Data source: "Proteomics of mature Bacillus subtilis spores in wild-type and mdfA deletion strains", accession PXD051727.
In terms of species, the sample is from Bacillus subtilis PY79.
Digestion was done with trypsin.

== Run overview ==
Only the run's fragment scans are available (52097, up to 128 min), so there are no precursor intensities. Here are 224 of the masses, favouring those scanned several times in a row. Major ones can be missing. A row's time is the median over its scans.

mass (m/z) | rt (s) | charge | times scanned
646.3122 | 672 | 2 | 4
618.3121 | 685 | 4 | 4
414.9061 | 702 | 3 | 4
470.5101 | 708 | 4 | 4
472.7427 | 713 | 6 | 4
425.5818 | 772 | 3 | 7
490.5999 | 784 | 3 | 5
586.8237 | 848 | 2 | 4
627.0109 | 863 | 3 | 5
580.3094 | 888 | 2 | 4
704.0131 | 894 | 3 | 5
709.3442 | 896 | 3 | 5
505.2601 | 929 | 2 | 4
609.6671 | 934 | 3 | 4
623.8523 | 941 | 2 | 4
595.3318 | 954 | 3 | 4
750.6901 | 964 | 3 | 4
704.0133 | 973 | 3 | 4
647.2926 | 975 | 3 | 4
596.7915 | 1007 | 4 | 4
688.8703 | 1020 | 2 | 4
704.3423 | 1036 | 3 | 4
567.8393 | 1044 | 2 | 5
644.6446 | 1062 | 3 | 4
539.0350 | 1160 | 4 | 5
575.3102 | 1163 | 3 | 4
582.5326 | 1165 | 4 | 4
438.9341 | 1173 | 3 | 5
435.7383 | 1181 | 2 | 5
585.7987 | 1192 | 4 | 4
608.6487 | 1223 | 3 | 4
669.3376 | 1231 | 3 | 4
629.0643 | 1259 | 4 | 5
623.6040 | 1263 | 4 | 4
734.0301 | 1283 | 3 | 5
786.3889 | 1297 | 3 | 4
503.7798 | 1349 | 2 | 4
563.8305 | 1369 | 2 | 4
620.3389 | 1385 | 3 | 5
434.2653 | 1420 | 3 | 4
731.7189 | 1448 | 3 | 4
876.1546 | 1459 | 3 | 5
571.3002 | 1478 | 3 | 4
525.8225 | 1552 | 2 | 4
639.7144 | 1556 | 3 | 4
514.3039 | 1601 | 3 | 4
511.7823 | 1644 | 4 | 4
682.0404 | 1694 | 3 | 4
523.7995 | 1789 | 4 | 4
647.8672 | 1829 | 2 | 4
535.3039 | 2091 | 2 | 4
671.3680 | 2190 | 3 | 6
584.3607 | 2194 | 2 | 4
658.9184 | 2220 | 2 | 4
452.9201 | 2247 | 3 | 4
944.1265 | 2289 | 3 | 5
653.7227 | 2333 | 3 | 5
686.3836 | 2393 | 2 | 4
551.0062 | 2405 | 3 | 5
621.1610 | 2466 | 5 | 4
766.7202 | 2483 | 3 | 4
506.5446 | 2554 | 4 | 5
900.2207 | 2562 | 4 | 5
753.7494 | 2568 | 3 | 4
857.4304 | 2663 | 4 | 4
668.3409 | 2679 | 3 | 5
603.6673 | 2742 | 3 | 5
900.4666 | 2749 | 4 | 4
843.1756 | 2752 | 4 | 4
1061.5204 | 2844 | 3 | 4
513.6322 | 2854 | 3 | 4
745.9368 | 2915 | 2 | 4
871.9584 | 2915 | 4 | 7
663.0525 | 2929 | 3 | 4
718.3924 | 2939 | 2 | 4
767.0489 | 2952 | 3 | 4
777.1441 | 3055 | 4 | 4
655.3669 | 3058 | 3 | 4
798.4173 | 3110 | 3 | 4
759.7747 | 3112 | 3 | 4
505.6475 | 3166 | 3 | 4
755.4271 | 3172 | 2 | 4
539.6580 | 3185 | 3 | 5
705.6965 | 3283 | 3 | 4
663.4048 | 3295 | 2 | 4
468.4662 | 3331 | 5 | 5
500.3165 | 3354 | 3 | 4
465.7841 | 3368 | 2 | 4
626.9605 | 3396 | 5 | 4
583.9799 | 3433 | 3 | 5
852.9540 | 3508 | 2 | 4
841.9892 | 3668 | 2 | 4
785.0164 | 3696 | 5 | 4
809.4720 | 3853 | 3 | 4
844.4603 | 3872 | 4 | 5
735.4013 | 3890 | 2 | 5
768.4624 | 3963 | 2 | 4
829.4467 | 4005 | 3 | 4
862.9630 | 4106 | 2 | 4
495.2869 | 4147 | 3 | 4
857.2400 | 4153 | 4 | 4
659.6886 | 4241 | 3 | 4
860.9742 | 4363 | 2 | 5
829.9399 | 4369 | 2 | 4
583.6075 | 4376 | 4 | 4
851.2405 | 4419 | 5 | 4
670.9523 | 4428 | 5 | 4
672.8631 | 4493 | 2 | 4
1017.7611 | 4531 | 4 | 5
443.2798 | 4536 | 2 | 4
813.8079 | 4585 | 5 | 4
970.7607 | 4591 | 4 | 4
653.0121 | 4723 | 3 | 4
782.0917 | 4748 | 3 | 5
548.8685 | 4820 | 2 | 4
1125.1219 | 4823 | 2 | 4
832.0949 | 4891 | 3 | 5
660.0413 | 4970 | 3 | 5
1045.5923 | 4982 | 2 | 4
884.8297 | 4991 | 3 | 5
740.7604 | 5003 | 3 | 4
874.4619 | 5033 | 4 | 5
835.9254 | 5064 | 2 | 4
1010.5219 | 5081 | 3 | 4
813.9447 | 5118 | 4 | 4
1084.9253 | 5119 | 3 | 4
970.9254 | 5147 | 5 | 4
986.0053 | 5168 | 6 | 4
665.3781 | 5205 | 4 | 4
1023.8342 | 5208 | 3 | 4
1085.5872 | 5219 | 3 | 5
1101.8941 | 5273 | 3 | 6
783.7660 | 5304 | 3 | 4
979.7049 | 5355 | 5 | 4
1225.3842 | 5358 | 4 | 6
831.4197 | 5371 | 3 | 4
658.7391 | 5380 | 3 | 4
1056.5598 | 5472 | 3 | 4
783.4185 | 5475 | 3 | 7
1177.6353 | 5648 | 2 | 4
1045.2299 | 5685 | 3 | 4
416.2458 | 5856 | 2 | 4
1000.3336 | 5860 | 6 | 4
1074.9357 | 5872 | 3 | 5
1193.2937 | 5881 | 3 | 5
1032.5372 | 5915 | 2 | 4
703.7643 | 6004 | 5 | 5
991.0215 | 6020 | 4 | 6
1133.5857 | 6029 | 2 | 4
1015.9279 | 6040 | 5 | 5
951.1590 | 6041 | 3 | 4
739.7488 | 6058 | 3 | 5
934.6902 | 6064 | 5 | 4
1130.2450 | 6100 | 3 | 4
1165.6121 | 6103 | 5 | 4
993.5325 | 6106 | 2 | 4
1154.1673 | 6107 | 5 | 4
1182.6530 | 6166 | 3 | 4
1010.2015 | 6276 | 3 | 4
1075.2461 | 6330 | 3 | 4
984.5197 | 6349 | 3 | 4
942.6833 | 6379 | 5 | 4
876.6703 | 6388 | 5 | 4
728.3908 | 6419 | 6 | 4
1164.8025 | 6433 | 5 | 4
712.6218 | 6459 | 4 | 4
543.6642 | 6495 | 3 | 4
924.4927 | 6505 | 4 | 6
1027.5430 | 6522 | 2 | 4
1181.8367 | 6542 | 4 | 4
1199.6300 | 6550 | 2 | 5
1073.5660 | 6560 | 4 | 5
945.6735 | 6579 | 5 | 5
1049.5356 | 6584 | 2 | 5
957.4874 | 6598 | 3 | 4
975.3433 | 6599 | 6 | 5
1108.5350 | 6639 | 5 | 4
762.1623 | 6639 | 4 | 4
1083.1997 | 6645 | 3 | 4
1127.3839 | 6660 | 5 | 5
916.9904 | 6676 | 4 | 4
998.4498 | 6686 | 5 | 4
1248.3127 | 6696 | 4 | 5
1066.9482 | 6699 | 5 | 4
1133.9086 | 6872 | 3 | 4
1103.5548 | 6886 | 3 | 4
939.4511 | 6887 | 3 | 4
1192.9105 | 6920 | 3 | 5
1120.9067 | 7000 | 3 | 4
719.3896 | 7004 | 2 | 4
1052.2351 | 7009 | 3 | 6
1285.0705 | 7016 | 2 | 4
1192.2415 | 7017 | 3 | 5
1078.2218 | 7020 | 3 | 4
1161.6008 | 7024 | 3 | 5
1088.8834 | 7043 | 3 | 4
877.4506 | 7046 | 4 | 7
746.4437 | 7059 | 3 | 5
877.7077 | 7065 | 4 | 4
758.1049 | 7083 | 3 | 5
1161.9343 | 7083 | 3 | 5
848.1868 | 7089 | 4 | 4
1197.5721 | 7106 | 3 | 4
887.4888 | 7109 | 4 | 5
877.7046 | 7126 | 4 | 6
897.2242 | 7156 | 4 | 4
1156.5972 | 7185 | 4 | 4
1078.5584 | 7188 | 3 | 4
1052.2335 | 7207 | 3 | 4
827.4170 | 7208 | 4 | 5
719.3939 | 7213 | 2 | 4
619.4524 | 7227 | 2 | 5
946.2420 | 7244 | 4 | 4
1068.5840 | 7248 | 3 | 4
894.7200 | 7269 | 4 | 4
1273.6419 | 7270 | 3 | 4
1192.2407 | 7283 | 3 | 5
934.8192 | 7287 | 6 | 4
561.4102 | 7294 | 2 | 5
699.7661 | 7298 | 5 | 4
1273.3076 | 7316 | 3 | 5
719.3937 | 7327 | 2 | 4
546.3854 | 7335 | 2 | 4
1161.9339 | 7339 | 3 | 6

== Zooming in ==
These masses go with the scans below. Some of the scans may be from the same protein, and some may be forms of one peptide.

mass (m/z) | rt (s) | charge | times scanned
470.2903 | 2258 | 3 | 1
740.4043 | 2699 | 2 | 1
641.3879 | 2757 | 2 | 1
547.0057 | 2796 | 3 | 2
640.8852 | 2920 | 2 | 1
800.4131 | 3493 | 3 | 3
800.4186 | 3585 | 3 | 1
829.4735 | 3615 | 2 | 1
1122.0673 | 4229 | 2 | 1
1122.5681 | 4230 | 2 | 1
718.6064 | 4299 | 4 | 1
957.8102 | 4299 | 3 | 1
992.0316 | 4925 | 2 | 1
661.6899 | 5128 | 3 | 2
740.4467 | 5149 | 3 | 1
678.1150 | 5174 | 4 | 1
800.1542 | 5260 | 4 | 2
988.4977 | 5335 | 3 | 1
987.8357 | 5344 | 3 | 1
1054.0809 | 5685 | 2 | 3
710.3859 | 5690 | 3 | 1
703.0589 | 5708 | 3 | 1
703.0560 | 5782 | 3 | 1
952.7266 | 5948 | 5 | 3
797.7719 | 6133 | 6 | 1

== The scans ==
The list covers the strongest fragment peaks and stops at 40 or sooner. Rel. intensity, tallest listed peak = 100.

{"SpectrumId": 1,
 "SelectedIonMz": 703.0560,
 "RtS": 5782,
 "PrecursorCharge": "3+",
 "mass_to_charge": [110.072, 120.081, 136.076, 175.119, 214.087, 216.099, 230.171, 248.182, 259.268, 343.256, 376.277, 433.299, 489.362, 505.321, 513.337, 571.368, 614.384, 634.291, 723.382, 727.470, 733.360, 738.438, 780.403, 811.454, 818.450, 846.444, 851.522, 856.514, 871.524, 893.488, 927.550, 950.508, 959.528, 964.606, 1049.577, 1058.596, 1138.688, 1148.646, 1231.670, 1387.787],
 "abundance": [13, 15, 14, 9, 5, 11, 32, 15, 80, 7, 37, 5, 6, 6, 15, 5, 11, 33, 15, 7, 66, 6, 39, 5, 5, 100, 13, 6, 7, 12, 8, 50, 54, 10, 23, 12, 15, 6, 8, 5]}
Labelled peaks: y1 +R = 175.119; y7 = 723.382; y8 +G = 780.403; y9 +I = 893.488; y10 +G = 950.508; y11 +V = 1049.577; y12 +V = 1148.646; b4 = 634.291; b5 +V = 733.360; b6 +L = 846.444; b7 +L = 959.528; b8 +V = 1058.596; a6 = 818.450; immonium Y = 136.076; intact tag = 230.171
Candidates, best first:
1. [TMT6plex]-SDSDVLLVVGIGGSYLGAR (confidence 99%)

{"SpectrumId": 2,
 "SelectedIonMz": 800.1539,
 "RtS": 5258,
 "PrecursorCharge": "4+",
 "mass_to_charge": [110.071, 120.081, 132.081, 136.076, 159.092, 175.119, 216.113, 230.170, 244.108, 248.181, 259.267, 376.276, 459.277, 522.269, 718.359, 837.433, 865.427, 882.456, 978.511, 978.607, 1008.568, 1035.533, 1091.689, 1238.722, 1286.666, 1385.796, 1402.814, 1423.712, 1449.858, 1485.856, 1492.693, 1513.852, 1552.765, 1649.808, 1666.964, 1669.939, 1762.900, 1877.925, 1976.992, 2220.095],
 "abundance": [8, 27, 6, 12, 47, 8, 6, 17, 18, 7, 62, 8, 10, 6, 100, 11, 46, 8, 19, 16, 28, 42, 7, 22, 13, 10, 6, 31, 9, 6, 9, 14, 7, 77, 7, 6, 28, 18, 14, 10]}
Labelled peaks: y1 +R = 175.119; y4 +EFA = 522.269; y6 +K[TMT6plex]E = 1008.568; y8 +YD = 1286.666; y9 +H = 1423.712; y10 +E = 1552.765; y11 +P = 1649.808; y12 +L = 1762.900; y13 +D = 1877.925; y14 +V = 1976.992; y16 +GW = 2220.095; b3 +[TMT6plex]-TGA = 459.277; b6 +GSD = 718.359; b7 +F = 865.427; b8 +L = 978.511; b9 +G = 1035.533; a7 = 837.433; int(GW-CO) = 216.113; int(GW) = 244.108; immonium H = 110.071; immonium F = 120.081; immonium Y = 136.076; immonium W = 159.092; intact tag = 230.170
Candidates, best first:
1. [TMT6plex]-TGAGSDFLGWVDLPEHYDK[TMT6plex]EEFAR (confidence 99%)

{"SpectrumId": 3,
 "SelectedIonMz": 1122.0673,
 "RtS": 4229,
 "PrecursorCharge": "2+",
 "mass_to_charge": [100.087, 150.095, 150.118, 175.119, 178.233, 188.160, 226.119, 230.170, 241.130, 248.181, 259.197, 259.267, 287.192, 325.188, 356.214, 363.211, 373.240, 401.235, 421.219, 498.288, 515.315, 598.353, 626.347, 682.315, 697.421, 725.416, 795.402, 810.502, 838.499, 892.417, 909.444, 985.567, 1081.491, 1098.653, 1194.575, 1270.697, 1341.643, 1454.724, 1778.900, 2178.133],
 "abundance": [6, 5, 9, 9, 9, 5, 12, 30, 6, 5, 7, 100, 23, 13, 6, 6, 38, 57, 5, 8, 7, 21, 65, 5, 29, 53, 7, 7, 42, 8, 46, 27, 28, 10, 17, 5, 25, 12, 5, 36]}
Labelled peaks: y1 +R = 175.119; b1 +[TMT6plex]-G = 287.192; b2 +N = 401.235; b3 +P = 498.288; b4 +Q = 626.347; b5 +V = 725.416; b6 +I = 838.499; b7 +F = 985.567; b8 +I = 1098.653; b10 +GN[Deamidated] = 1270.697; y3-CH4SO = 421.219; y6-CH4SO = 682.315; y7-CH4SO = 795.402; y8-CH4SO = 909.444; y10-CH4SO = 1081.491; y11-CH4SO = 1194.575; y12-CH4SO = 1341.643; y13-CH4SO = 1454.724; y16-CH4SO = 1778.900; a1 = 259.197; a2 = 373.240; a4 = 598.353; a5 = 697.421; a6 = 810.502; int(PQ) = 226.119; int(PQV) = 325.188; intact tag = 230.170
Candidates, best first:
1. [TMT6plex]-GNPQVIFIGN[Deamidated]NISSSYM[Oxidation]R (confidence 85%)

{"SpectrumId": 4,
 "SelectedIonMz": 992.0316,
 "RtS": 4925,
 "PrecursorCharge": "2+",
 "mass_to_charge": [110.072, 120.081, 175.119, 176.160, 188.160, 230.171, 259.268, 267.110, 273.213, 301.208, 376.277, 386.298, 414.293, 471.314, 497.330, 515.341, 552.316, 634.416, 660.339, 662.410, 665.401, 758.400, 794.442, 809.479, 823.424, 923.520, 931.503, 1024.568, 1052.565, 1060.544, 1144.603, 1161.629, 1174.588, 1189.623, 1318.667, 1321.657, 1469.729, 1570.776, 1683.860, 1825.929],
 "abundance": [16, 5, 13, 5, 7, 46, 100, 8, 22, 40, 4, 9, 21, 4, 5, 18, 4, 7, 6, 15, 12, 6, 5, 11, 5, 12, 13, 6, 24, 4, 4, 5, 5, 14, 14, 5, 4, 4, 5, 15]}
Labelled peaks: y1 +R = 175.119; y4 +TYL = 552.316; y5 +L = 665.401; y6 +E = 794.442; y7 +H = 931.503; y8 +E = 1060.544; y9 +N = 1174.588; y10 +F = 1321.657; b1 +[TMT6plex]-A = 301.208; b2 +L = 414.293; b3 +T = 515.341; b4 +F = 662.410; b5 +F = 809.479; b6 +N = 923.520; b7 +E = 1052.565; b8 +H = 1189.623; b9 +E = 1318.667; b3-H2O = 497.330; a1 = 273.213; a2 = 386.298; a4 = 634.416; a7 = 1024.568; a8 = 1161.629; int(EH) = 267.110; immonium H = 110.072; immonium F = 120.081; intact tag = 230.171
Candidates, best first:
1. [TMT6plex]-ALTFFNEHELTYLR (confidence 99%)

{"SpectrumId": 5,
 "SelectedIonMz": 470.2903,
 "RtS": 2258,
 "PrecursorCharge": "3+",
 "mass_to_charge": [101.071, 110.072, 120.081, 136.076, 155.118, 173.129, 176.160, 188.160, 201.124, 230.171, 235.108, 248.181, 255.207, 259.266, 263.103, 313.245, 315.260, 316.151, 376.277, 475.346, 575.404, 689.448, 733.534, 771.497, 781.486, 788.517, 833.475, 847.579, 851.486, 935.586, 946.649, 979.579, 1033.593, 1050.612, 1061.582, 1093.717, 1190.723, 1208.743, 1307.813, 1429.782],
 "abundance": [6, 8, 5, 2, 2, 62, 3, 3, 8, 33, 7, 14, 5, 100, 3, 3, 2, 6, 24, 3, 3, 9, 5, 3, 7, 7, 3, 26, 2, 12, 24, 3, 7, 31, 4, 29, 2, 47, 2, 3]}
Labelled peaks: y1 +K[TMT6plex] = 376.277; y2 +K[TMT6plex] = 733.534; y3 +N = 847.579; y4 +V = 946.649; y5 +F = 1093.717; y6 +D = 1208.743; y7 +V = 1307.813; b2 +TV = 201.124; b3 +D = 316.151; b7 = 1033.593; y6-H2O = 1190.723; a2 = 173.129; int(DF-CO) = 235.108; int(DF) = 263.103; immonium F = 120.081; intact tag = 230.171
Candidates, best first:
1. TVDFVNK[TMT6plex]K[TMT6plex] (confidence 99%)

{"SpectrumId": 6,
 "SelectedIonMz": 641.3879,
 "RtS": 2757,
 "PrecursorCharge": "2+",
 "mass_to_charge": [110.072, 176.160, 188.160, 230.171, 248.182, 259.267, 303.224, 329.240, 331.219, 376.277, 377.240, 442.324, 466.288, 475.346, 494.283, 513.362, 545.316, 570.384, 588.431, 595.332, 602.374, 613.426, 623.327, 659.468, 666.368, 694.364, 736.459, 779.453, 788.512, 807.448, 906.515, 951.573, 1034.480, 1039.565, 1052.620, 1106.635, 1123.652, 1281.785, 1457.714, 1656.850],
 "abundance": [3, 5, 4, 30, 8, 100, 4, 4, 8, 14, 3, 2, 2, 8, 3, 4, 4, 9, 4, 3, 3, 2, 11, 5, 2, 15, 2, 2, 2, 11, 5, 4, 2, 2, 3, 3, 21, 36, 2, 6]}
Labelled peaks: y1 +K[TMT6plex] = 376.277; y4 +FVN = 736.459; b1 +[TMT6plex]-T = 331.219; b3 +VD = 545.316; a1 = 303.224; intact tag = 230.171
Candidates, best first:
1. [TMT6plex]-TVDFVNK[TMT6plex] selected as M+1 (confidence 30%)

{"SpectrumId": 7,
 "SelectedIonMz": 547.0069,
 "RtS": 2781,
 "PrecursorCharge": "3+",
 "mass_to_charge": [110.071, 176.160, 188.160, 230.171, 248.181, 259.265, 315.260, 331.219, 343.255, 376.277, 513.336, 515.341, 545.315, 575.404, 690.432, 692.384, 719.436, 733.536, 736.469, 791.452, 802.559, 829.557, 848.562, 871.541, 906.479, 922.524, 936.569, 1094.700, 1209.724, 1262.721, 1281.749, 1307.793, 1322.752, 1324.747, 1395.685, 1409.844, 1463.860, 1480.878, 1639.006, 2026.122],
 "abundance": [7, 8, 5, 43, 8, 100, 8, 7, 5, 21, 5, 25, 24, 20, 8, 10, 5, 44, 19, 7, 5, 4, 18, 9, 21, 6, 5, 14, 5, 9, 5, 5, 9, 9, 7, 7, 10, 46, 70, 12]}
Labelled peaks: y1 +K[TMT6plex] = 376.277; y2 +K[TMT6plex] = 733.536; y3 +N[Deamidated] = 848.562; y5 +FV = 1094.700; y6 +D = 1209.724; b1 +[TMT6plex]-T = 331.219; b3 +VD = 545.315; b4 +F = 692.384; b5 +V = 791.452; b6 +N[Deamidated] = 906.479; prec = 1639.006; intact tag = 230.171
Candidates, best first:
1. [TMT6plex]-TVDFVN[Deamidated]K[TMT6plex]K[TMT6plex] (confidence 99%)

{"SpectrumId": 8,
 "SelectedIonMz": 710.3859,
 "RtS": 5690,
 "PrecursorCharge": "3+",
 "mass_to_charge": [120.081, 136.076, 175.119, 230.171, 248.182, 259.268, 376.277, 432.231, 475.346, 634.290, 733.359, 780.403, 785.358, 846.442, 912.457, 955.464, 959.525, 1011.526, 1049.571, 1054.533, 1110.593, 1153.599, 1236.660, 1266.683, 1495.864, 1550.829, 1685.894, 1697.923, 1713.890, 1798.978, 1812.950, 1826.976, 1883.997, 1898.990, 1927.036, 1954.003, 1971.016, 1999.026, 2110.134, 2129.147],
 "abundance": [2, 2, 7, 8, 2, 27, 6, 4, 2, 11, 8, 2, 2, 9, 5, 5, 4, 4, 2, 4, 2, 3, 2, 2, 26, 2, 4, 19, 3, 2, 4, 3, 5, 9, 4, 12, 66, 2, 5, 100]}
Labelled peaks: none made
Candidates, best first: no confident match

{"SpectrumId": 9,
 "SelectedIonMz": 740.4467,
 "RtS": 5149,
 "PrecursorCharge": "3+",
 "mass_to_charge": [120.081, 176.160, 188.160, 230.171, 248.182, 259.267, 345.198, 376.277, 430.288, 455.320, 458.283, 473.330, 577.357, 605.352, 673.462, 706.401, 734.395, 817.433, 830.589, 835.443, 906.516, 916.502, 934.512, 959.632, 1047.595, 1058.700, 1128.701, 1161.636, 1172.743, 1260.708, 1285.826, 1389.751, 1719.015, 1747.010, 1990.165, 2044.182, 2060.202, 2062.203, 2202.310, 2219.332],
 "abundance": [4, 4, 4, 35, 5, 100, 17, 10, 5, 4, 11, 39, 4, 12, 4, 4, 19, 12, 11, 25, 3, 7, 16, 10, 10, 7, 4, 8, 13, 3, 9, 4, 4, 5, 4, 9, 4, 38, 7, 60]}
Labelled peaks: y1 +K[TMT6plex] = 376.277; y2 +P = 473.330; y3 +K[TMT6plex] = 830.589; y4 +E = 959.632; y5 +V = 1058.700; y6 +N = 1172.743; y7 +L = 1285.826; b1 +[TMT6plex]-D = 345.198; b2 +L = 458.283; b3 +F = 605.352; b4 +E = 734.395; b5 +T = 835.443; b6 +V = 934.512; b7 +L = 1047.595; b8 +N = 1161.636; b9 +V = 1260.708; b10 +E = 1389.751; b11 +K[TMT6plex] = 1747.010; y2-H2O = 455.320; b5-H2O = 817.433; b6-H2O = 916.502; a2 = 430.288; a3 = 577.357; a4 = 706.401; a6 = 906.516; a11 = 1719.015; prec = 2219.332; immonium F = 120.081; intact tag = 230.171
Candidates, best first:
1. [TMT6plex]-DLFETVLNVEK[TMT6plex]PK[TMT6plex] (confidence 99%)

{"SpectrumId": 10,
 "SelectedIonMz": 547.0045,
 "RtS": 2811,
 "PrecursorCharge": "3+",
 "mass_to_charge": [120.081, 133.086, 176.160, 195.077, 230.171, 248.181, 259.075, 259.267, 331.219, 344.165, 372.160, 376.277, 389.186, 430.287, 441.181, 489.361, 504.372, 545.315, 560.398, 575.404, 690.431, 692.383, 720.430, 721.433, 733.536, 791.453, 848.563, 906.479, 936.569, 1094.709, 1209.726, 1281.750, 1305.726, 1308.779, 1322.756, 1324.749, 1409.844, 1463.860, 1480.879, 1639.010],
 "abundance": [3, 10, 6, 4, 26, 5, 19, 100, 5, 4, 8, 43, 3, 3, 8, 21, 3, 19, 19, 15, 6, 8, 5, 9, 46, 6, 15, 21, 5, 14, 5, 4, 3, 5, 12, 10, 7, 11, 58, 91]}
Same precursor as scan 7. The peaks in common include scan 7's b4, b5, b6, y1, y2, y3, y5 and y6.
Labelled peaks: y1 +K[TMT6plex] = 376.277; y2 +K[TMT6plex] = 733.536; y3 +N[Deamidated] = 848.563; y5 +FV = 1094.709; y6 +D = 1209.726; b1 +[TMT6plex]-T = 331.219; b2 +V = 430.287; b3 +D = 545.315; b4 +F = 692.383; b5 +V = 791.453; b6 +N[Deamidated] = 906.479; prec = 1639.010; immonium F = 120.081; intact tag = 230.171
Candidates, best first:
1. [TMT6plex]-TVDFVN[Deamidated]K[TMT6plex]K[TMT6plex] (confidence 99%)

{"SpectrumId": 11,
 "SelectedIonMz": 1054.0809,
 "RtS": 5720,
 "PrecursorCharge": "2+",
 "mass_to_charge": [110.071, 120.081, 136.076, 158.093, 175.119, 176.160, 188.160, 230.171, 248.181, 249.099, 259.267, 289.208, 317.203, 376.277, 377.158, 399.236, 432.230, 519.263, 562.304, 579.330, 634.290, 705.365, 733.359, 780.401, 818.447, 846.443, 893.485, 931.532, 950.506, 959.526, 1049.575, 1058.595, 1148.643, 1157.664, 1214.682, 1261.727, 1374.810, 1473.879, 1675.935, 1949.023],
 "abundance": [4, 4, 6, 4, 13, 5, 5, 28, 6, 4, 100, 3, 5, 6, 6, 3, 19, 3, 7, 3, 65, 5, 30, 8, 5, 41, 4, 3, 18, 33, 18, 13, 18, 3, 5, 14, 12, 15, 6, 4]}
The same neutral mass as scan 1, at another charge. The peaks in common include scan 1's b7, b8, y1, y8, y9, y10, y11 and y12.
Labelled peaks: y1 +R = 175.119; y5 = 579.330; y8 +GGS = 780.401; y9 +I = 893.485; y10 +G = 950.506; y11 +V = 1049.575; y12 +V = 1148.643; y13 +L = 1261.727; y14 +L = 1374.810; y15 +V = 1473.879; y17 +SD = 1675.935; b1 +[TMT6plex]-S = 317.203; b2 +D = 432.230; b3 +S = 519.263; b4 +D = 634.290; b5 +V = 733.359; b6 +L = 846.443; b7 +L = 959.526; b8 +V = 1058.595; b9 +V = 1157.664; b10 +G = 1214.682; y1-NH3 = 158.093; y4-NH3 = 399.236; y5-NH3 = 562.304; y7-H2O = 705.365; a1 = 289.208; a6 = 818.447; a7 = 931.532; immonium Y = 136.076; intact tag = 230.171
Candidates, best first:
1. [TMT6plex]-SDSDVLLVVGIGGSYLGAR (confidence 99%)

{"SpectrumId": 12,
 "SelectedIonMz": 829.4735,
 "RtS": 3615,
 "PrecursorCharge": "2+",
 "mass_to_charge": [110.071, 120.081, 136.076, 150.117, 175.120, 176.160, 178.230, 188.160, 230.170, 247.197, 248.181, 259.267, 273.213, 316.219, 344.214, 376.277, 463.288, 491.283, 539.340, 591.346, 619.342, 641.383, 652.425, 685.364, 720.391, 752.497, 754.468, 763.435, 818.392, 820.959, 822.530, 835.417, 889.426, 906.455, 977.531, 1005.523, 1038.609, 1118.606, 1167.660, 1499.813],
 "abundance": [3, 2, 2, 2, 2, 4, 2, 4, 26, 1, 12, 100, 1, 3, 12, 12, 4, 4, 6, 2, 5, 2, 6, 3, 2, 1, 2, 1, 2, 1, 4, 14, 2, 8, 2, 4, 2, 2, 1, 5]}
Labelled peaks: y1 +K[TMT6plex] = 376.277; y2 +Y = 539.340; y3 +L = 652.425; y5 +AV = 822.530; y7 +TD = 1038.609; b1 +[TMT6plex]-N = 344.214; b2 +F = 491.283; b3 +Q = 619.342; b4 +T = 720.391; b5 +D = 835.417; b6 +A = 906.455; b7 +V = 1005.523; b8 +L = 1118.606; b5-NH3 = 818.392; b6-NH3 = 889.426; a1 = 316.219; a2 = 463.288; a3 = 591.346; a7 = 977.531; immonium F = 120.081; immonium Y = 136.076; intact tag = 230.170
Candidates, best first:
1. [TMT6plex]-NFQTDAVLYK[TMT6plex] selected as M+1 (confidence 99%)

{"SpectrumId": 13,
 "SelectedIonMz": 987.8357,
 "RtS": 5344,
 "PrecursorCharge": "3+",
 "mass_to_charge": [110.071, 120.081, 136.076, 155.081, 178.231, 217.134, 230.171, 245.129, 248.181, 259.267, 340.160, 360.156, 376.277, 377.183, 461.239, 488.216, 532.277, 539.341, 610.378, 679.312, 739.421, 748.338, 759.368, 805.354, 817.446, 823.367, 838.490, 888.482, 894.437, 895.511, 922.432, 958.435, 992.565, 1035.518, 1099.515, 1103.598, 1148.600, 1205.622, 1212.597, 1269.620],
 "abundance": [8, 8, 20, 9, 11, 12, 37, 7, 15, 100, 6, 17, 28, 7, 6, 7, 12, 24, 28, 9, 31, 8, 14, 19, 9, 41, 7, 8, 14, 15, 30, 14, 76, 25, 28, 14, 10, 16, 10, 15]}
Labelled peaks: y1 +K[TMT6plex] = 376.277; y2 +Y = 539.341; y3 +A = 610.378; y4 +E = 739.421; y5 +V = 838.490; y6 +G = 895.511; y7 +P = 992.565; b2 +[TMT6plex]-AC[Carbamidomethyl] = 461.239; b3 +A = 532.277; b4 +M[Oxidation] = 679.312; b6 +SG = 823.367; b8 +YL = 1099.515; b9 +L = 1212.597; b10 +G = 1269.620; y8-NH3 = 1103.598; b5-H2O = 748.338; b6-CH4SO = 759.368; b6-H2O = 805.354; b7-CH4SO = 922.432; b8-CH4SO = 1035.518; b9-CH4SO = 1148.600; b10-CH4SO = 1205.622; int(PG) = 155.081; int(PF-CO) = 217.134; int(PF) = 245.129; int(PFD) = 360.156; int(PFDQ) = 488.216; immonium F = 120.081; immonium Y = 136.076; intact tag = 230.171
Candidates, best first:
1. [TMT6plex]-AC[Carbamidomethyl]AM[Oxidation]SGYLLGVNPFDQPGVEAYK[TMT6plex] (confidence 99%)

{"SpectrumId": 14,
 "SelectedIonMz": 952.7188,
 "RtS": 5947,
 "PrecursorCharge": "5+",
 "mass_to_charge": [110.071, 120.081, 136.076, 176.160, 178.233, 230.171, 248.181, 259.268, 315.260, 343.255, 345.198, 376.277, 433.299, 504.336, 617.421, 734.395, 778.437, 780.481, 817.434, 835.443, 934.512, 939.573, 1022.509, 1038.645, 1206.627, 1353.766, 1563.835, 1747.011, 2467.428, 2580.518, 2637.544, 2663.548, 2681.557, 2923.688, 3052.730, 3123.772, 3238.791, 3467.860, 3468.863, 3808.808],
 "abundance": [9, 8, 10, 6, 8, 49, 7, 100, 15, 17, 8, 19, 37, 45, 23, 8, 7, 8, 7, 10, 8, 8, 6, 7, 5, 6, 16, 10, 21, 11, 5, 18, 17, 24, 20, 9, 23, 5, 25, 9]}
Relative to scan 9, the neutral mass is about 2540.24 Da heavier. Shared peaks include scan 9's b1, b4, b5, b6, b11 and y1.
Labelled peaks: y1 +K[TMT6plex] = 376.277; y2 +G = 433.299; y3 +A = 504.336; y4 +L = 617.421; y5 +Y = 780.481; b1 +[TMT6plex]-D = 345.198; b4 +LFE = 734.395; b5 +T = 835.443; b6 +V = 934.512; b11 = 1747.011; b15 = 2467.428; b16 +L = 2580.518; b17 +T = 2681.557; b19 +IE = 2923.688; b20 +E = 3052.730; b21 +A = 3123.772; b22 +D = 3238.791; b24 +ND = 3467.860; b5-H2O = 817.434; b17-H2O = 2663.548; immonium H = 110.071; immonium F = 120.081; immonium Y = 136.076; intact tag = 230.171
Candidates, best first:
1. [TMT6plex]-DLFETVLNVEK[TMT6plex]PK[TMT6plex]HELTIEEADNDLDGLNYLAGK[TMT6plex] (confidence 99%)

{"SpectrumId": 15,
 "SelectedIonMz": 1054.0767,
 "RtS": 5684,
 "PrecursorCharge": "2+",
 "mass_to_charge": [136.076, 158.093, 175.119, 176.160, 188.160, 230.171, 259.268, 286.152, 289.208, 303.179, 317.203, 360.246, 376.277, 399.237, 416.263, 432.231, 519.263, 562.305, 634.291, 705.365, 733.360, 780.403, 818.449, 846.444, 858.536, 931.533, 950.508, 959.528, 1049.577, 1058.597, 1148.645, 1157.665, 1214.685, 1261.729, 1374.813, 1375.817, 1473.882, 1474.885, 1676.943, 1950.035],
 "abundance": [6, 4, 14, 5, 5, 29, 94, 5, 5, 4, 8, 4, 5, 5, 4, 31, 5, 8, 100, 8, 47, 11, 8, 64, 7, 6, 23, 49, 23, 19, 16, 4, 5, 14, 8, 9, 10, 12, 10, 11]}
Same neutral mass as scan 1, in a different charge state, but 2 min earlier. Recurring here: scan 1's b6, b7, b8, y1, y8, y10, y11 and y12.
Labelled peaks: y1 +R = 175.119; y3 +GA = 303.179; y4 +L = 416.263; y8 = 780.403; y10 +GI = 950.508; y11 +V = 1049.577; y12 +V = 1148.645; y13 +L = 1261.729; y14 +L = 1374.813; y15 +V = 1473.882; b1 +[TMT6plex]-S = 317.203; b2 +D = 432.231; b3 +S = 519.263; b4 +D = 634.291; b5 +V = 733.360; b6 +L = 846.444; b7 +L = 959.528; b8 +V = 1058.597; b9 +V = 1157.665; b10 +G = 1214.685; y1-NH3 = 158.093; y3-NH3 = 286.152; y4-NH3 = 399.237; y5-NH3 = 562.305; y7-H2O = 705.365; a1 = 289.208; a6 = 818.449; a7 = 931.533; immonium Y = 136.076; intact tag = 230.171; y14 isotope = 1375.817; y15 isotope = 1474.885
Candidates, best first:
1. [TMT6plex]-SDSDVLLVVGIGGSYLGAR (confidence 90%)

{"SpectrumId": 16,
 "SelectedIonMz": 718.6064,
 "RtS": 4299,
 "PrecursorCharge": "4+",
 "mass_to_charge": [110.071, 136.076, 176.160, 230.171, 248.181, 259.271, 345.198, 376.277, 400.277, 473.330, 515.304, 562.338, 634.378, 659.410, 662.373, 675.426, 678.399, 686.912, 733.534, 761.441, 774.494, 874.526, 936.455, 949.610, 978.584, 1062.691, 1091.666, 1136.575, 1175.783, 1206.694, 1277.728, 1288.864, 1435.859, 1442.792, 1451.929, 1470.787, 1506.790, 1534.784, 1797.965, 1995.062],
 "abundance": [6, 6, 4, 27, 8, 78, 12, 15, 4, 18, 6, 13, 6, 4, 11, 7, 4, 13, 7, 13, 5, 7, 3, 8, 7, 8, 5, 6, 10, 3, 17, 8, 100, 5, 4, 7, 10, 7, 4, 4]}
Labelled peaks: y8 = 936.455; y10 +SL = 1136.575; b2 +[TMT6plex]-GI = 400.277; immonium H = 110.071; immonium Y = 136.076; intact tag = 230.171
Candidates, best first:
1. [TMT6plex]-GIYPSSANYSTDLHSLGQYVQEGR (confidence 60%)
Another precursor seems to contribute: [TMT6plex]-DIGFVIGEK[TMT6plex]/2 at m/z 718.43, with y1 = 376.277; b3 = 515.304; y3 = 562.338; b4 = 662.373; y4 = 675.426; b5 = 761.441; y5 = 774.494; b6 = 874.526; y7 = 978.584; y8 = 1091.666

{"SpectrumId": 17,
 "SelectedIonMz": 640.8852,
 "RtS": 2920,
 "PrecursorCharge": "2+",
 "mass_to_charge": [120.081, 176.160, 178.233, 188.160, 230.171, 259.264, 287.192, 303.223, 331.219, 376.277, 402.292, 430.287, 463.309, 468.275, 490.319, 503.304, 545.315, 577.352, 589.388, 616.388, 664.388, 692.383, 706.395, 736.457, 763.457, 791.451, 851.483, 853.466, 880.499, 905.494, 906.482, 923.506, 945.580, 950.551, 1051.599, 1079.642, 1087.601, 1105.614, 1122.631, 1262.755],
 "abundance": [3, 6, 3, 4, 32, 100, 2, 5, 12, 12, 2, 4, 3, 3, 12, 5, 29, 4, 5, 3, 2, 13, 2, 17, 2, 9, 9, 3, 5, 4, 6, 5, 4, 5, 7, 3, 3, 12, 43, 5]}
Against scan 10, the neutral mass is about 358.24 Da lighter. Recurring here: that scan's b1, b2, b3, b4, b5 and y1. Moved by the same mass: that scan's y3 to 490.319 (y2 here), y5 to 736.457 (y4 here), y6 to 851.483 (y5 here).
Labelled peaks: y1 +K[TMT6plex] = 376.277; y2 +N = 490.319; y3 +V = 589.388; y4 +F = 736.457; y5 +D = 851.483; y6 +V = 950.551; b1 +[TMT6plex]-T = 331.219; b2 +V = 430.287; b3 +D = 545.315; b4 +F = 692.383; b5 +V = 791.451; b6 +N = 905.494; a1 = 303.223; a2 = 402.292; a4 = 664.388; a5 = 763.457; immonium F = 120.081; intact tag = 230.171
Candidates, best first:
1. [TMT6plex]-TVDFVNK[TMT6plex] (confidence 99%)

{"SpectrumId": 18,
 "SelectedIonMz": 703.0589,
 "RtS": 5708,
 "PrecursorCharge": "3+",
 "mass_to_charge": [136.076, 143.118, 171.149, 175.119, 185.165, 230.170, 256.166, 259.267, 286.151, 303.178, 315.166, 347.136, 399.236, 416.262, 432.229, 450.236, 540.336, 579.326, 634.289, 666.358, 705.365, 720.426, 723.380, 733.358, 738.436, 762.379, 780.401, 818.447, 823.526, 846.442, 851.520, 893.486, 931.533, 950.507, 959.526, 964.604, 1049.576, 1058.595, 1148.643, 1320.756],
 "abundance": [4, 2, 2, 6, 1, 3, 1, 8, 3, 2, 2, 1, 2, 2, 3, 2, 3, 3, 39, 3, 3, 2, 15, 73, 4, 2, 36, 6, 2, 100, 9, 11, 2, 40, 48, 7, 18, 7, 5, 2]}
Same neutral mass as scan 11, in a different charge state and at about the same time. Recurring here: that scan's b8, y1, y5, y8, y9, y10, y11 and y12.
Labelled peaks: y1 +R = 175.119; y3 +GA = 303.178; y4 +L = 416.262; y5 +Y = 579.326; y6 +S = 666.358; y7 +G = 723.380; y8 +G = 780.401; y9 +I = 893.486; y10 +G = 950.507; y11 +V = 1049.576; y12 +V = 1148.643; b2 +[TMT6plex]-SD = 432.229; b4 +SD = 634.289; b5 +V = 733.358; b6 +L = 846.442; b7 +L = 959.526; b8 +V = 1058.595; y3-NH3 = 286.151; y4-NH3 = 399.236; y7-H2O = 705.365; a6 = 818.447; a7 = 931.533; int(VVG) = 256.166; int(IGGS) = 315.166; immonium Y = 136.076; intact tag = 230.170
Candidates, best first:
1. [TMT6plex]-SDSDVLLVVGIGGSYLGAR (confidence 99%)

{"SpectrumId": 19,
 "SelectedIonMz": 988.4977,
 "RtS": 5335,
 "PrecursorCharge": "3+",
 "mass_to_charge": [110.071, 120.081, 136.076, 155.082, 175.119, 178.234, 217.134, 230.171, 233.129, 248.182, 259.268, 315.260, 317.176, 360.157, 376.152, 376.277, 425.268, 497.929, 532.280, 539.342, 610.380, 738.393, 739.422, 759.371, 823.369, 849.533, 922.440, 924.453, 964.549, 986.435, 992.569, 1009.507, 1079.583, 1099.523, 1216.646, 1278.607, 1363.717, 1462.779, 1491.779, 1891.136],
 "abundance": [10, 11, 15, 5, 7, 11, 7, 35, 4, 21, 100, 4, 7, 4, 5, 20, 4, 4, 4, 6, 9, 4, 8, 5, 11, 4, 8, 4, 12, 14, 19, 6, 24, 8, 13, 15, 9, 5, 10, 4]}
Labelled peaks: y1 +K[TMT6plex] = 376.277; y2 +Y = 539.342; y3 +A = 610.380; y4 +E = 739.422; y7 +PGV = 992.569; b3 +[TMT6plex]-AC[Carbamidomethyl]A = 532.280; b6 +M[Oxidation]SG = 823.369; b7 +Y = 986.435; b8 +L = 1099.523; b6-CH4SO = 759.371; b7-CH4SO = 922.440; int(N[Deamidated]PF) = 360.157; immonium F = 120.081; immonium Y = 136.076; intact tag = 230.171
Candidates, best first:
1. [TMT6plex]-AC[Carbamidomethyl]AM[Oxidation]SGYLLGVN[Deamidated]PFDQPGVEAYK[TMT6plex] selected as M+1 (confidence 65%)
2. [TMT6plex]-AC[Carbamidomethyl]AM[Oxidation]SGYLLGVNPFDQPGVEAYK[TMT6plex] selected as M+2 (confidence 10%)
3. [TMT6plex]-AC[Carbamidomethyl]AM[Oxidation]SGYLLGVNPFDQ[Deamidated]PGVEAYK[TMT6plex] selected as M+1 (confidence 10%)

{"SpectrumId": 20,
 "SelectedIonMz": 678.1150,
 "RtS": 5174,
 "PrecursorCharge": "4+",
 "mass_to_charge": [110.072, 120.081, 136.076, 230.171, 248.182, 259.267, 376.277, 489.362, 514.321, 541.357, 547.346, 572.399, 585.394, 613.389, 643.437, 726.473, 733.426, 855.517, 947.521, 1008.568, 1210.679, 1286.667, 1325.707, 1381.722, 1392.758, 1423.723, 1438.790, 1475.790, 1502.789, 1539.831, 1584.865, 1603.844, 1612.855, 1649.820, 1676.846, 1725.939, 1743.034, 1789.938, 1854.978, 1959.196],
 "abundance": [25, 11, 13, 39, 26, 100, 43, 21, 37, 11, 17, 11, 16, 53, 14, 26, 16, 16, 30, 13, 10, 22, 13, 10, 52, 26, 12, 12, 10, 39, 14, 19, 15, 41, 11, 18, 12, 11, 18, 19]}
Compared with scan 2, this peptide measures about 488.16 Da lighter. Shared peaks include scan 2's y6, y8, y9 and y11.
Labelled peaks: y6 = 1008.568; y8 +YD = 1286.667; y9 +H = 1423.723; y11 +PE = 1649.820; b3 +[TMT6plex]-FLG = 547.346; b4 +W = 733.426; b6 +VD = 947.521; immonium H = 110.072; immonium F = 120.081; immonium Y = 136.076; intact tag = 230.171
Candidates, best first:
1. [TMT6plex]-FLGWVDLPEHYDK[TMT6plex]EEFAR (confidence 85%)

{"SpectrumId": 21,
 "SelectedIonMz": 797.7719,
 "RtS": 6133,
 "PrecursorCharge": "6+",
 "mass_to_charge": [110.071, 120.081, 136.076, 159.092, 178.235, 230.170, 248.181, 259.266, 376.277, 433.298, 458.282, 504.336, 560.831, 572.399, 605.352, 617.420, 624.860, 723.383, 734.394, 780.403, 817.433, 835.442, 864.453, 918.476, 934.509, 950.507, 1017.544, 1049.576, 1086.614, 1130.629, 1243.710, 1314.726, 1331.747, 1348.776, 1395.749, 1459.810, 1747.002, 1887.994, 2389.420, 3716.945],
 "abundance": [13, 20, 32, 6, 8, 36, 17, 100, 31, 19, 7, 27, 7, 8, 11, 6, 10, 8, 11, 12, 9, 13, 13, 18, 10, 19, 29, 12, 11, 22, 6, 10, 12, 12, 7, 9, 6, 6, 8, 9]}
Labelled peaks: y1 +K[TMT6plex] = 376.277; y2 +G = 433.298; y3 +A = 504.336; y4 +L = 617.420; y10 = 1314.726; b2 +[TMT6plex]-DL = 458.282; b3 +F = 605.352; b4 +E = 734.394; b5 +T = 835.442; b6 +V = 934.509; b11 = 1747.002; b27 2+ = 1887.994; b5-H2O = 817.433; immonium H = 110.071; immonium F = 120.081; immonium Y = 136.076; intact tag = 230.170
Candidates, best first:
1. [TMT6plex]-DLFETVLNVEK[TMT6plex]PK[TMT6plex]HELTIEEADNDLDGLNYLAGK[TMT6plex] plus a sodium ion in place of a proton (+21.982 Da), site not determined (confidence 40%)

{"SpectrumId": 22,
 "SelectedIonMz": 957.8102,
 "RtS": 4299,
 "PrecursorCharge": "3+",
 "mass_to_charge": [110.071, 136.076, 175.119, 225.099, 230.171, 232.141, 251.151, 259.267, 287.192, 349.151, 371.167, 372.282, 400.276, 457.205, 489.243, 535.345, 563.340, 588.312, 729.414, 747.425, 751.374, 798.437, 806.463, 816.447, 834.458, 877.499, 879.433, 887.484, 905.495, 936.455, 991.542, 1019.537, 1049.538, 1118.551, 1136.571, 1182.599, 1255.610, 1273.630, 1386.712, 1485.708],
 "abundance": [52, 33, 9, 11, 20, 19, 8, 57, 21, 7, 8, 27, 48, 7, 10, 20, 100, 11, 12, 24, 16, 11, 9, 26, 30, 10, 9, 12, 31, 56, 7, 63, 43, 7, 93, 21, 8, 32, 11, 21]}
Labelled peaks: y1 +R = 175.119; y2 +G = 232.141; y4 +QE = 489.243; y5 +V = 588.312; y6 +Y = 751.374; y7 +Q = 879.433; y8 +G = 936.455; y9 +L = 1049.538; y10 +S = 1136.571; y11 +H = 1273.630; y12 +L = 1386.712; b1 +[TMT6plex]-G = 287.192; b2 +I = 400.276; b3 +Y = 563.340; b5 +PS = 747.425; b6 +S = 834.458; b7 +A = 905.495; b8 +N = 1019.537; b9 +Y = 1182.599; b12 +STD = 1485.708; y10-H2O = 1118.551; y11-H2O = 1255.610; b5-H2O = 729.414; b6-H2O = 816.447; b7-H2O = 887.484; a2 = 372.282; a3 = 535.345; a6 = 806.463; a7 = 877.499; a8 = 991.542; int(HS) = 225.099; int(LH) = 251.151; int(ANY) = 349.151; int(PSSAN) = 457.205; immonium H = 110.071; immonium Y = 136.076; intact tag = 230.171
Candidates, best first:
1. [TMT6plex]-GIYPSSANYSTDLHSLGQYVQEGR (confidence 99%)

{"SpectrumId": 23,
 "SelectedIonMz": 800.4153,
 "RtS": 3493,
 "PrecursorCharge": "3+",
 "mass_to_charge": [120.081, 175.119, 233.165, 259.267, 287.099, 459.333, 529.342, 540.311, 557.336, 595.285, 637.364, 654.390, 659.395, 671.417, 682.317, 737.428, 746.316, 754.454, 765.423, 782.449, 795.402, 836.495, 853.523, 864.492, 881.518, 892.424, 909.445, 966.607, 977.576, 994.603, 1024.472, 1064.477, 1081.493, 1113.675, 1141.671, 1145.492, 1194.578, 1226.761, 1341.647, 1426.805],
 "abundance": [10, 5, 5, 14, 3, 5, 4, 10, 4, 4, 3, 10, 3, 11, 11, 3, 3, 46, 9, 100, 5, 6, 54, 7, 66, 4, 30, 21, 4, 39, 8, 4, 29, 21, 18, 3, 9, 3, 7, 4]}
Against scan 3, this peptide measures about 156.10 Da heavier. The peaks in common include that scan's y1. Shifted by that mass: scan 3's b2 to 557.336 (b3 here), b3 to 654.390 (b4 here), b4 to 782.449 (b5 here), b5 to 881.518 (b6 here), b6 to 994.603 (b7 here).
Labelled peaks: y1 +R = 175.119; y6 = 746.316; y10 = 1145.492; b3 +[TMT6plex]-RGN = 557.336; b4 +P = 654.390; b5 +Q = 782.449; b6 +V = 881.518; b7 +I = 994.603; b8 +F = 1141.671; b11 +IGN[Deamidated] = 1426.805; y5-CH4SO = 595.285; y6-CH4SO = 682.317; y7-CH4SO = 795.402; y8-CH4SO = 909.445; y9-CH4SO = 1024.472; y10-CH4SO = 1081.493; y11-CH4SO = 1194.578; y12-CH4SO = 1341.647; b3-NH3 = 540.311; b4-NH3 = 637.364; b5-NH3 = 765.423; b6-NH3 = 864.492; b7-NH3 = 977.576; a3 = 529.342; a5 = 754.454; a6 = 853.523; a7 = 966.607; a8 = 1113.675; int(GN[Deamidated]N) = 287.099; immonium F = 120.081
Candidates, best first:
1. [TMT6plex]-RGNPQVIFIGN[Deamidated]NISSSYM[Oxidation]R (confidence 85%)
2. [TMT6plex]-RGNPQVIFIGNN[Deamidated]ISSSYM[Oxidation]R (confidence 10%)

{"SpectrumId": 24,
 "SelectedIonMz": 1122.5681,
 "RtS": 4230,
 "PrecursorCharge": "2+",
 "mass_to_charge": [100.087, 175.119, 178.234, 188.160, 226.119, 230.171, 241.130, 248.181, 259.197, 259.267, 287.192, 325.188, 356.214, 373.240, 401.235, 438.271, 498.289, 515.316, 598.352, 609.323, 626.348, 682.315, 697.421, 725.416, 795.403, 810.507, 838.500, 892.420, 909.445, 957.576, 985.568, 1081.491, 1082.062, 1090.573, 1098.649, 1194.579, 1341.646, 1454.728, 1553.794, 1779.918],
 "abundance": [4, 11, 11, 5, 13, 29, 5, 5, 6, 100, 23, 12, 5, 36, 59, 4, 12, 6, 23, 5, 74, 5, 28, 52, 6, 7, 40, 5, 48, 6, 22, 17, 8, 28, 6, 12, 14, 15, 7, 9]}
Labelled peaks: y1 +R = 175.119; b1 +[TMT6plex]-G = 287.192; b2 +N = 401.235; b3 +P = 498.289; b4 +Q = 626.348; b5 +V = 725.416; b6 +I = 838.500; b7 +F = 985.568; b8 +I = 1098.649; y6-CH4SO = 682.315; y7-CH4SO = 795.403; y8-CH4SO = 909.445; y10-CH4SO = 1081.491; y11-CH4SO = 1194.579; y12-CH4SO = 1341.646; y13-CH4SO = 1454.728; y14-CH4SO = 1553.794; b4-NH3 = 609.323; a1 = 259.197; a2 = 373.240; a4 = 598.352; a5 = 697.421; a6 = 810.507; a7 = 957.576; int(PQ) = 226.119; int(PQV) = 325.188; int(PQVI) = 438.271; intact tag = 230.171
Candidates, best first:
1. [TMT6plex]-GNPQVIFIGN[Deamidated]NISSSYM[Oxidation]R selected as M+1 (confidence 45%)
2. [TMT6plex]-GNPQVIFIGNN[Deamidated]ISSSYM[Oxidation]R selected as M+1 (confidence 40%)

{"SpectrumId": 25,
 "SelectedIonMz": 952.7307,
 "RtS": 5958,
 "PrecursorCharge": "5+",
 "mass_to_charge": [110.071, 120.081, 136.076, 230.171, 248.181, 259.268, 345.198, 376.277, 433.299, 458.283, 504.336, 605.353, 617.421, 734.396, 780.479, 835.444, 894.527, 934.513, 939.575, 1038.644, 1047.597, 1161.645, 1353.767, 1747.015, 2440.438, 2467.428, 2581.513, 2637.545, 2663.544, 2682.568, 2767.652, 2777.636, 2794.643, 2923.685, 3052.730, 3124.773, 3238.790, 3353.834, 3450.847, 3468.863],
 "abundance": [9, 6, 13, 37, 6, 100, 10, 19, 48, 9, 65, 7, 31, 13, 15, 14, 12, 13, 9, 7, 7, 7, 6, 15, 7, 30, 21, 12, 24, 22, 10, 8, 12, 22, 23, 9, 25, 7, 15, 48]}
The same precursor as scan 14 and at about the same time. The peaks in common include scan 14's b19, b20, b22, y1, y2, y3, y4 and y5.
Labelled peaks: y1 +K[TMT6plex] = 376.277; y2 +G = 433.299; y3 +A = 504.336; y4 +L = 617.421; y5 +Y = 780.479; y6 +N = 894.527; b1 +[TMT6plex]-D = 345.198; b2 +L = 458.283; b3 +F = 605.353; b4 +E = 734.396; b5 +T = 835.444; b6 +V = 934.513; b7 +L = 1047.597; b8 +N = 1161.645; b11 +VEK[TMT6plex] = 1747.015; b15 = 2467.428; b18 +LTI = 2794.643; b19 +E = 2923.685; b20 +E = 3052.730; b22 +AD = 3238.790; y24-NH3 = 3353.834; b17-H2O = 2663.544; b18-NH3 = 2777.636; b24-NH3 = 3450.847; immonium H = 110.071; immonium F = 120.081; immonium Y = 136.076; intact tag = 230.171
Candidates, best first:
1. [TMT6plex]-DLFETVLNVEK[TMT6plex]PK[TMT6plex]HELTIEEADNDLDGLNYLAGK[TMT6plex] (confidence 90%)

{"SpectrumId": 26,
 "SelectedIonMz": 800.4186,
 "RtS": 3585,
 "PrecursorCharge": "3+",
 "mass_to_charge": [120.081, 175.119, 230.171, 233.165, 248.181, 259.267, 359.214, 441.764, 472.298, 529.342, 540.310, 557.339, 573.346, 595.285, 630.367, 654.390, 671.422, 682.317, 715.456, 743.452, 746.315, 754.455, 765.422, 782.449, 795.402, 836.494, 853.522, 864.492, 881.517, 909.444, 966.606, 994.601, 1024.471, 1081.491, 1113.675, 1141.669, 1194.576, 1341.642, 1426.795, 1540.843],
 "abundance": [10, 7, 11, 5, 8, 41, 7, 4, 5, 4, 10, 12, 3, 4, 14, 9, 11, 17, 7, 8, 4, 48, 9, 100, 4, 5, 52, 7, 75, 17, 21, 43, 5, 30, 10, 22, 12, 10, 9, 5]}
The same precursor as scan 23, but 2 min later. The peaks in common include that scan's b4, b5, b6, b7, b8, b11, y1 and y6.
Labelled peaks: y1 +R = 175.119; y6 = 746.315; b3 +[TMT6plex]-RGN = 557.339; b4 +P = 654.390; b5 +Q = 782.449; b6 +V = 881.517; b7 +I = 994.601; b8 +F = 1141.669; b11 +IGN[Deamidated] = 1426.795; b12 +N = 1540.843; y5-CH4SO = 595.285; y6-CH4SO = 682.317; y7-CH4SO = 795.402; y8-CH4SO = 909.444; y9-CH4SO = 1024.471; y10-CH4SO = 1081.491; y11-CH4SO = 1194.576; y12-CH4SO = 1341.642; b3-NH3 = 540.310; b5-NH3 = 765.422; b6-NH3 = 864.492; a3 = 529.342; a5 = 754.455; a6 = 853.522; a7 = 966.606; a8 = 1113.675; immonium F = 120.081; intact tag = 230.171
Candidates, best first:
1. [TMT6plex]-RGNPQVIFIGN[Deamidated]NISSSYM[Oxidation]R (confidence 75%)
2. [TMT6plex]-RGNPQVIFIGNN[Deamidated]ISSSYM[Oxidation]R (confidence 15%)

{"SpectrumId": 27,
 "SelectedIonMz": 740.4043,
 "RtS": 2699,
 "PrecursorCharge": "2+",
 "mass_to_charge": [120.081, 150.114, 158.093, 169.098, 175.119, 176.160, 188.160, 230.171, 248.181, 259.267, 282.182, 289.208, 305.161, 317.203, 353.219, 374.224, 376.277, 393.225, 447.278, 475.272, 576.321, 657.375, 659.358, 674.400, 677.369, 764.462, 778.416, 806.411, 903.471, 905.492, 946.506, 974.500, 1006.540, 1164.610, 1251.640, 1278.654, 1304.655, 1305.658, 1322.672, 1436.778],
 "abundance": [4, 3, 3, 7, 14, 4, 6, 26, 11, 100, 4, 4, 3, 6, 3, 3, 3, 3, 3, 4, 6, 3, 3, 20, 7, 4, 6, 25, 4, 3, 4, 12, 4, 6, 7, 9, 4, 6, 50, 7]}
Labelled peaks: y1 +R = 175.119; y3 +AF = 393.225; y6 +PAI = 674.400; b1 +[TMT6plex]-S = 317.203; b2 +G = 374.224; b3 +T = 475.272; b4 +T = 576.321; b5 +T = 677.369; b6 +E = 806.411; b7 +P = 903.471; b8 +A = 974.500; y1-NH3 = 158.093; y2-NH3 = 305.161; y6-NH3 = 657.375; b5-H2O = 659.358; a1 = 289.208; a3 = 447.278; a6 = 778.416; a8 = 946.506; int(PAI) = 282.182; int(PAIA) = 353.219; immonium F = 120.081; intact tag = 230.171
Candidates, best first:
1. [TMT6plex]-SGTTTEPAIAFR (confidence 99%)

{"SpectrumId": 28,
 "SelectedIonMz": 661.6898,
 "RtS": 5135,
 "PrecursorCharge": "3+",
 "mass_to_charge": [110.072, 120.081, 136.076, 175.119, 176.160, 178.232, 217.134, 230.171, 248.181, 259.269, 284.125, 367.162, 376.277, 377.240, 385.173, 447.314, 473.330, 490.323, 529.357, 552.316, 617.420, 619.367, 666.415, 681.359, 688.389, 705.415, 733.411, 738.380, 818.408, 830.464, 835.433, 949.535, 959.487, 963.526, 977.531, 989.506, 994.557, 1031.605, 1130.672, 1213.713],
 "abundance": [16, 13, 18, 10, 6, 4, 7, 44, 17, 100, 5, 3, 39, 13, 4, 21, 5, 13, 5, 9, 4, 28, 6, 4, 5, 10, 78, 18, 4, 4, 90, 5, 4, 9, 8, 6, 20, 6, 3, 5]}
Labelled peaks: y1 +R = 175.119; y4 +TYL = 552.316; immonium H = 110.072; immonium F = 120.081; immonium Y = 136.076; intact tag = 230.171
Candidates, best first:
1. [TMT6plex]-ALTFFNEHELTYLR (confidence 60%)
2. [TMT6plex]-FLPNPFLPGERM[Oxidation]YR selected as M+1 (confidence 5%)

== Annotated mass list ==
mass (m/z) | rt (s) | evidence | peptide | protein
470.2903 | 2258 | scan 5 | TVDFVNK[TMT6plex]K[TMT6plex] | pgi
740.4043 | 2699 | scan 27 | [TMT6plex]-SGTTTEPAIAFR | pgi
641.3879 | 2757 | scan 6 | [TMT6plex]-TVDFVNK[TMT6plex] selected as M+1 (only a guess) | pgi, if the peptide is right
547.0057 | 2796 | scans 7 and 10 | [TMT6plex]-TVDFVN[Deamidated]K[TMT6plex]K[TMT6plex] | pgi
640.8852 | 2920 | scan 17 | [TMT6plex]-TVDFVNK[TMT6plex] | pgi
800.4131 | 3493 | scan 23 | [TMT6plex]-RGNPQVIFIGN[Deamidated]NISSSYM[Oxidation]R (site uncertain) | pgi
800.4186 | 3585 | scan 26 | [TMT6plex]-RGNPQVIFIGN[Deamidated]NISSSYM[Oxidation]R (site uncertain) | pgi
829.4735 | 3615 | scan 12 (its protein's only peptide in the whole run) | [TMT6plex]-NFQTDAVLYK[TMT6plex] selected as M+1 | resB (rests on one peptide)
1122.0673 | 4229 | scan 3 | [TMT6plex]-GNPQVIFIGN[Deamidated]NISSSYM[Oxidation]R | pgi
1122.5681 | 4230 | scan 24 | [TMT6plex]-GNPQVIFIGN[Deamidated]NISSSYM[Oxidation]R selected as M+1 (uncertain) | pgi
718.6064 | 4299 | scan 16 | [TMT6plex]-GIYPSSANYSTDLHSLGQYVQEGR (uncertain) | pgi, if the peptide is right
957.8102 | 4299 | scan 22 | [TMT6plex]-GIYPSSANYSTDLHSLGQYVQEGR | pgi
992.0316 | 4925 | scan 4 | [TMT6plex]-ALTFFNEHELTYLR | pgi
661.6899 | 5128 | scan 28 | [TMT6plex]-ALTFFNEHELTYLR (uncertain) | pgi, if the peptide is right
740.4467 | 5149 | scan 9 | [TMT6plex]-DLFETVLNVEK[TMT6plex]PK[TMT6plex] | pgi
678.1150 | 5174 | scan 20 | [TMT6plex]-FLGWVDLPEHYDK[TMT6plex]EEFAR | pgi
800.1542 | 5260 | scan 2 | [TMT6plex]-TGAGSDFLGWVDLPEHYDK[TMT6plex]EEFAR | pgi
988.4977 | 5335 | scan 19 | [TMT6plex]-AC[Carbamidomethyl]AM[Oxidation]SGYLLGVN[Deamidated]PFDQPGVEAYK[TMT6plex] selected as M+1 (uncertain) | pgi
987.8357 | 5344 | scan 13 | [TMT6plex]-AC[Carbamidomethyl]AM[Oxidation]SGYLLGVNPFDQPGVEAYK[TMT6plex] | pgi
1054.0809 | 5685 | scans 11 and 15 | [TMT6plex]-SDSDVLLVVGIGGSYLGAR | pgi
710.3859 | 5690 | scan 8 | no label | -
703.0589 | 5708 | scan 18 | [TMT6plex]-SDSDVLLVVGIGGSYLGAR | pgi
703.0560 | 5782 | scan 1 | [TMT6plex]-SDSDVLLVVGIGGSYLGAR | pgi
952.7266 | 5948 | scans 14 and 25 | [TMT6plex]-DLFETVLNVEK[TMT6plex]PK[TMT6plex]HELTIEEADNDLDGLNYLAGK[TMT6plex] | pgi
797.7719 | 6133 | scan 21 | [TMT6plex]-DLFETVLNVEK[TMT6plex]PK[TMT6plex]HELTIEEADNDLDGLNYLAGK[TMT6plex] with a sodium ion in place of a proton (+21.982 Da) (unlocalised) (only a guess) | pgi, if the peptide is right

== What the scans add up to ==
- Scans 1, 2, 3, 4, 5, 7, 9, 10, 11, 13, 14, 15, 17, 18, 19, 20, 22, 23, 24, 25, 26 and 27: 13 peptides of Glucose-6-phosphate isomerase (pgi, P80860). These scans cover residues 11-24, 38-61, 71-89, 108-126, 145-156, 298-321, 323-364 and 403-425 of its 450 residues. Scans 6, 16, 21 and 28 may belong here too.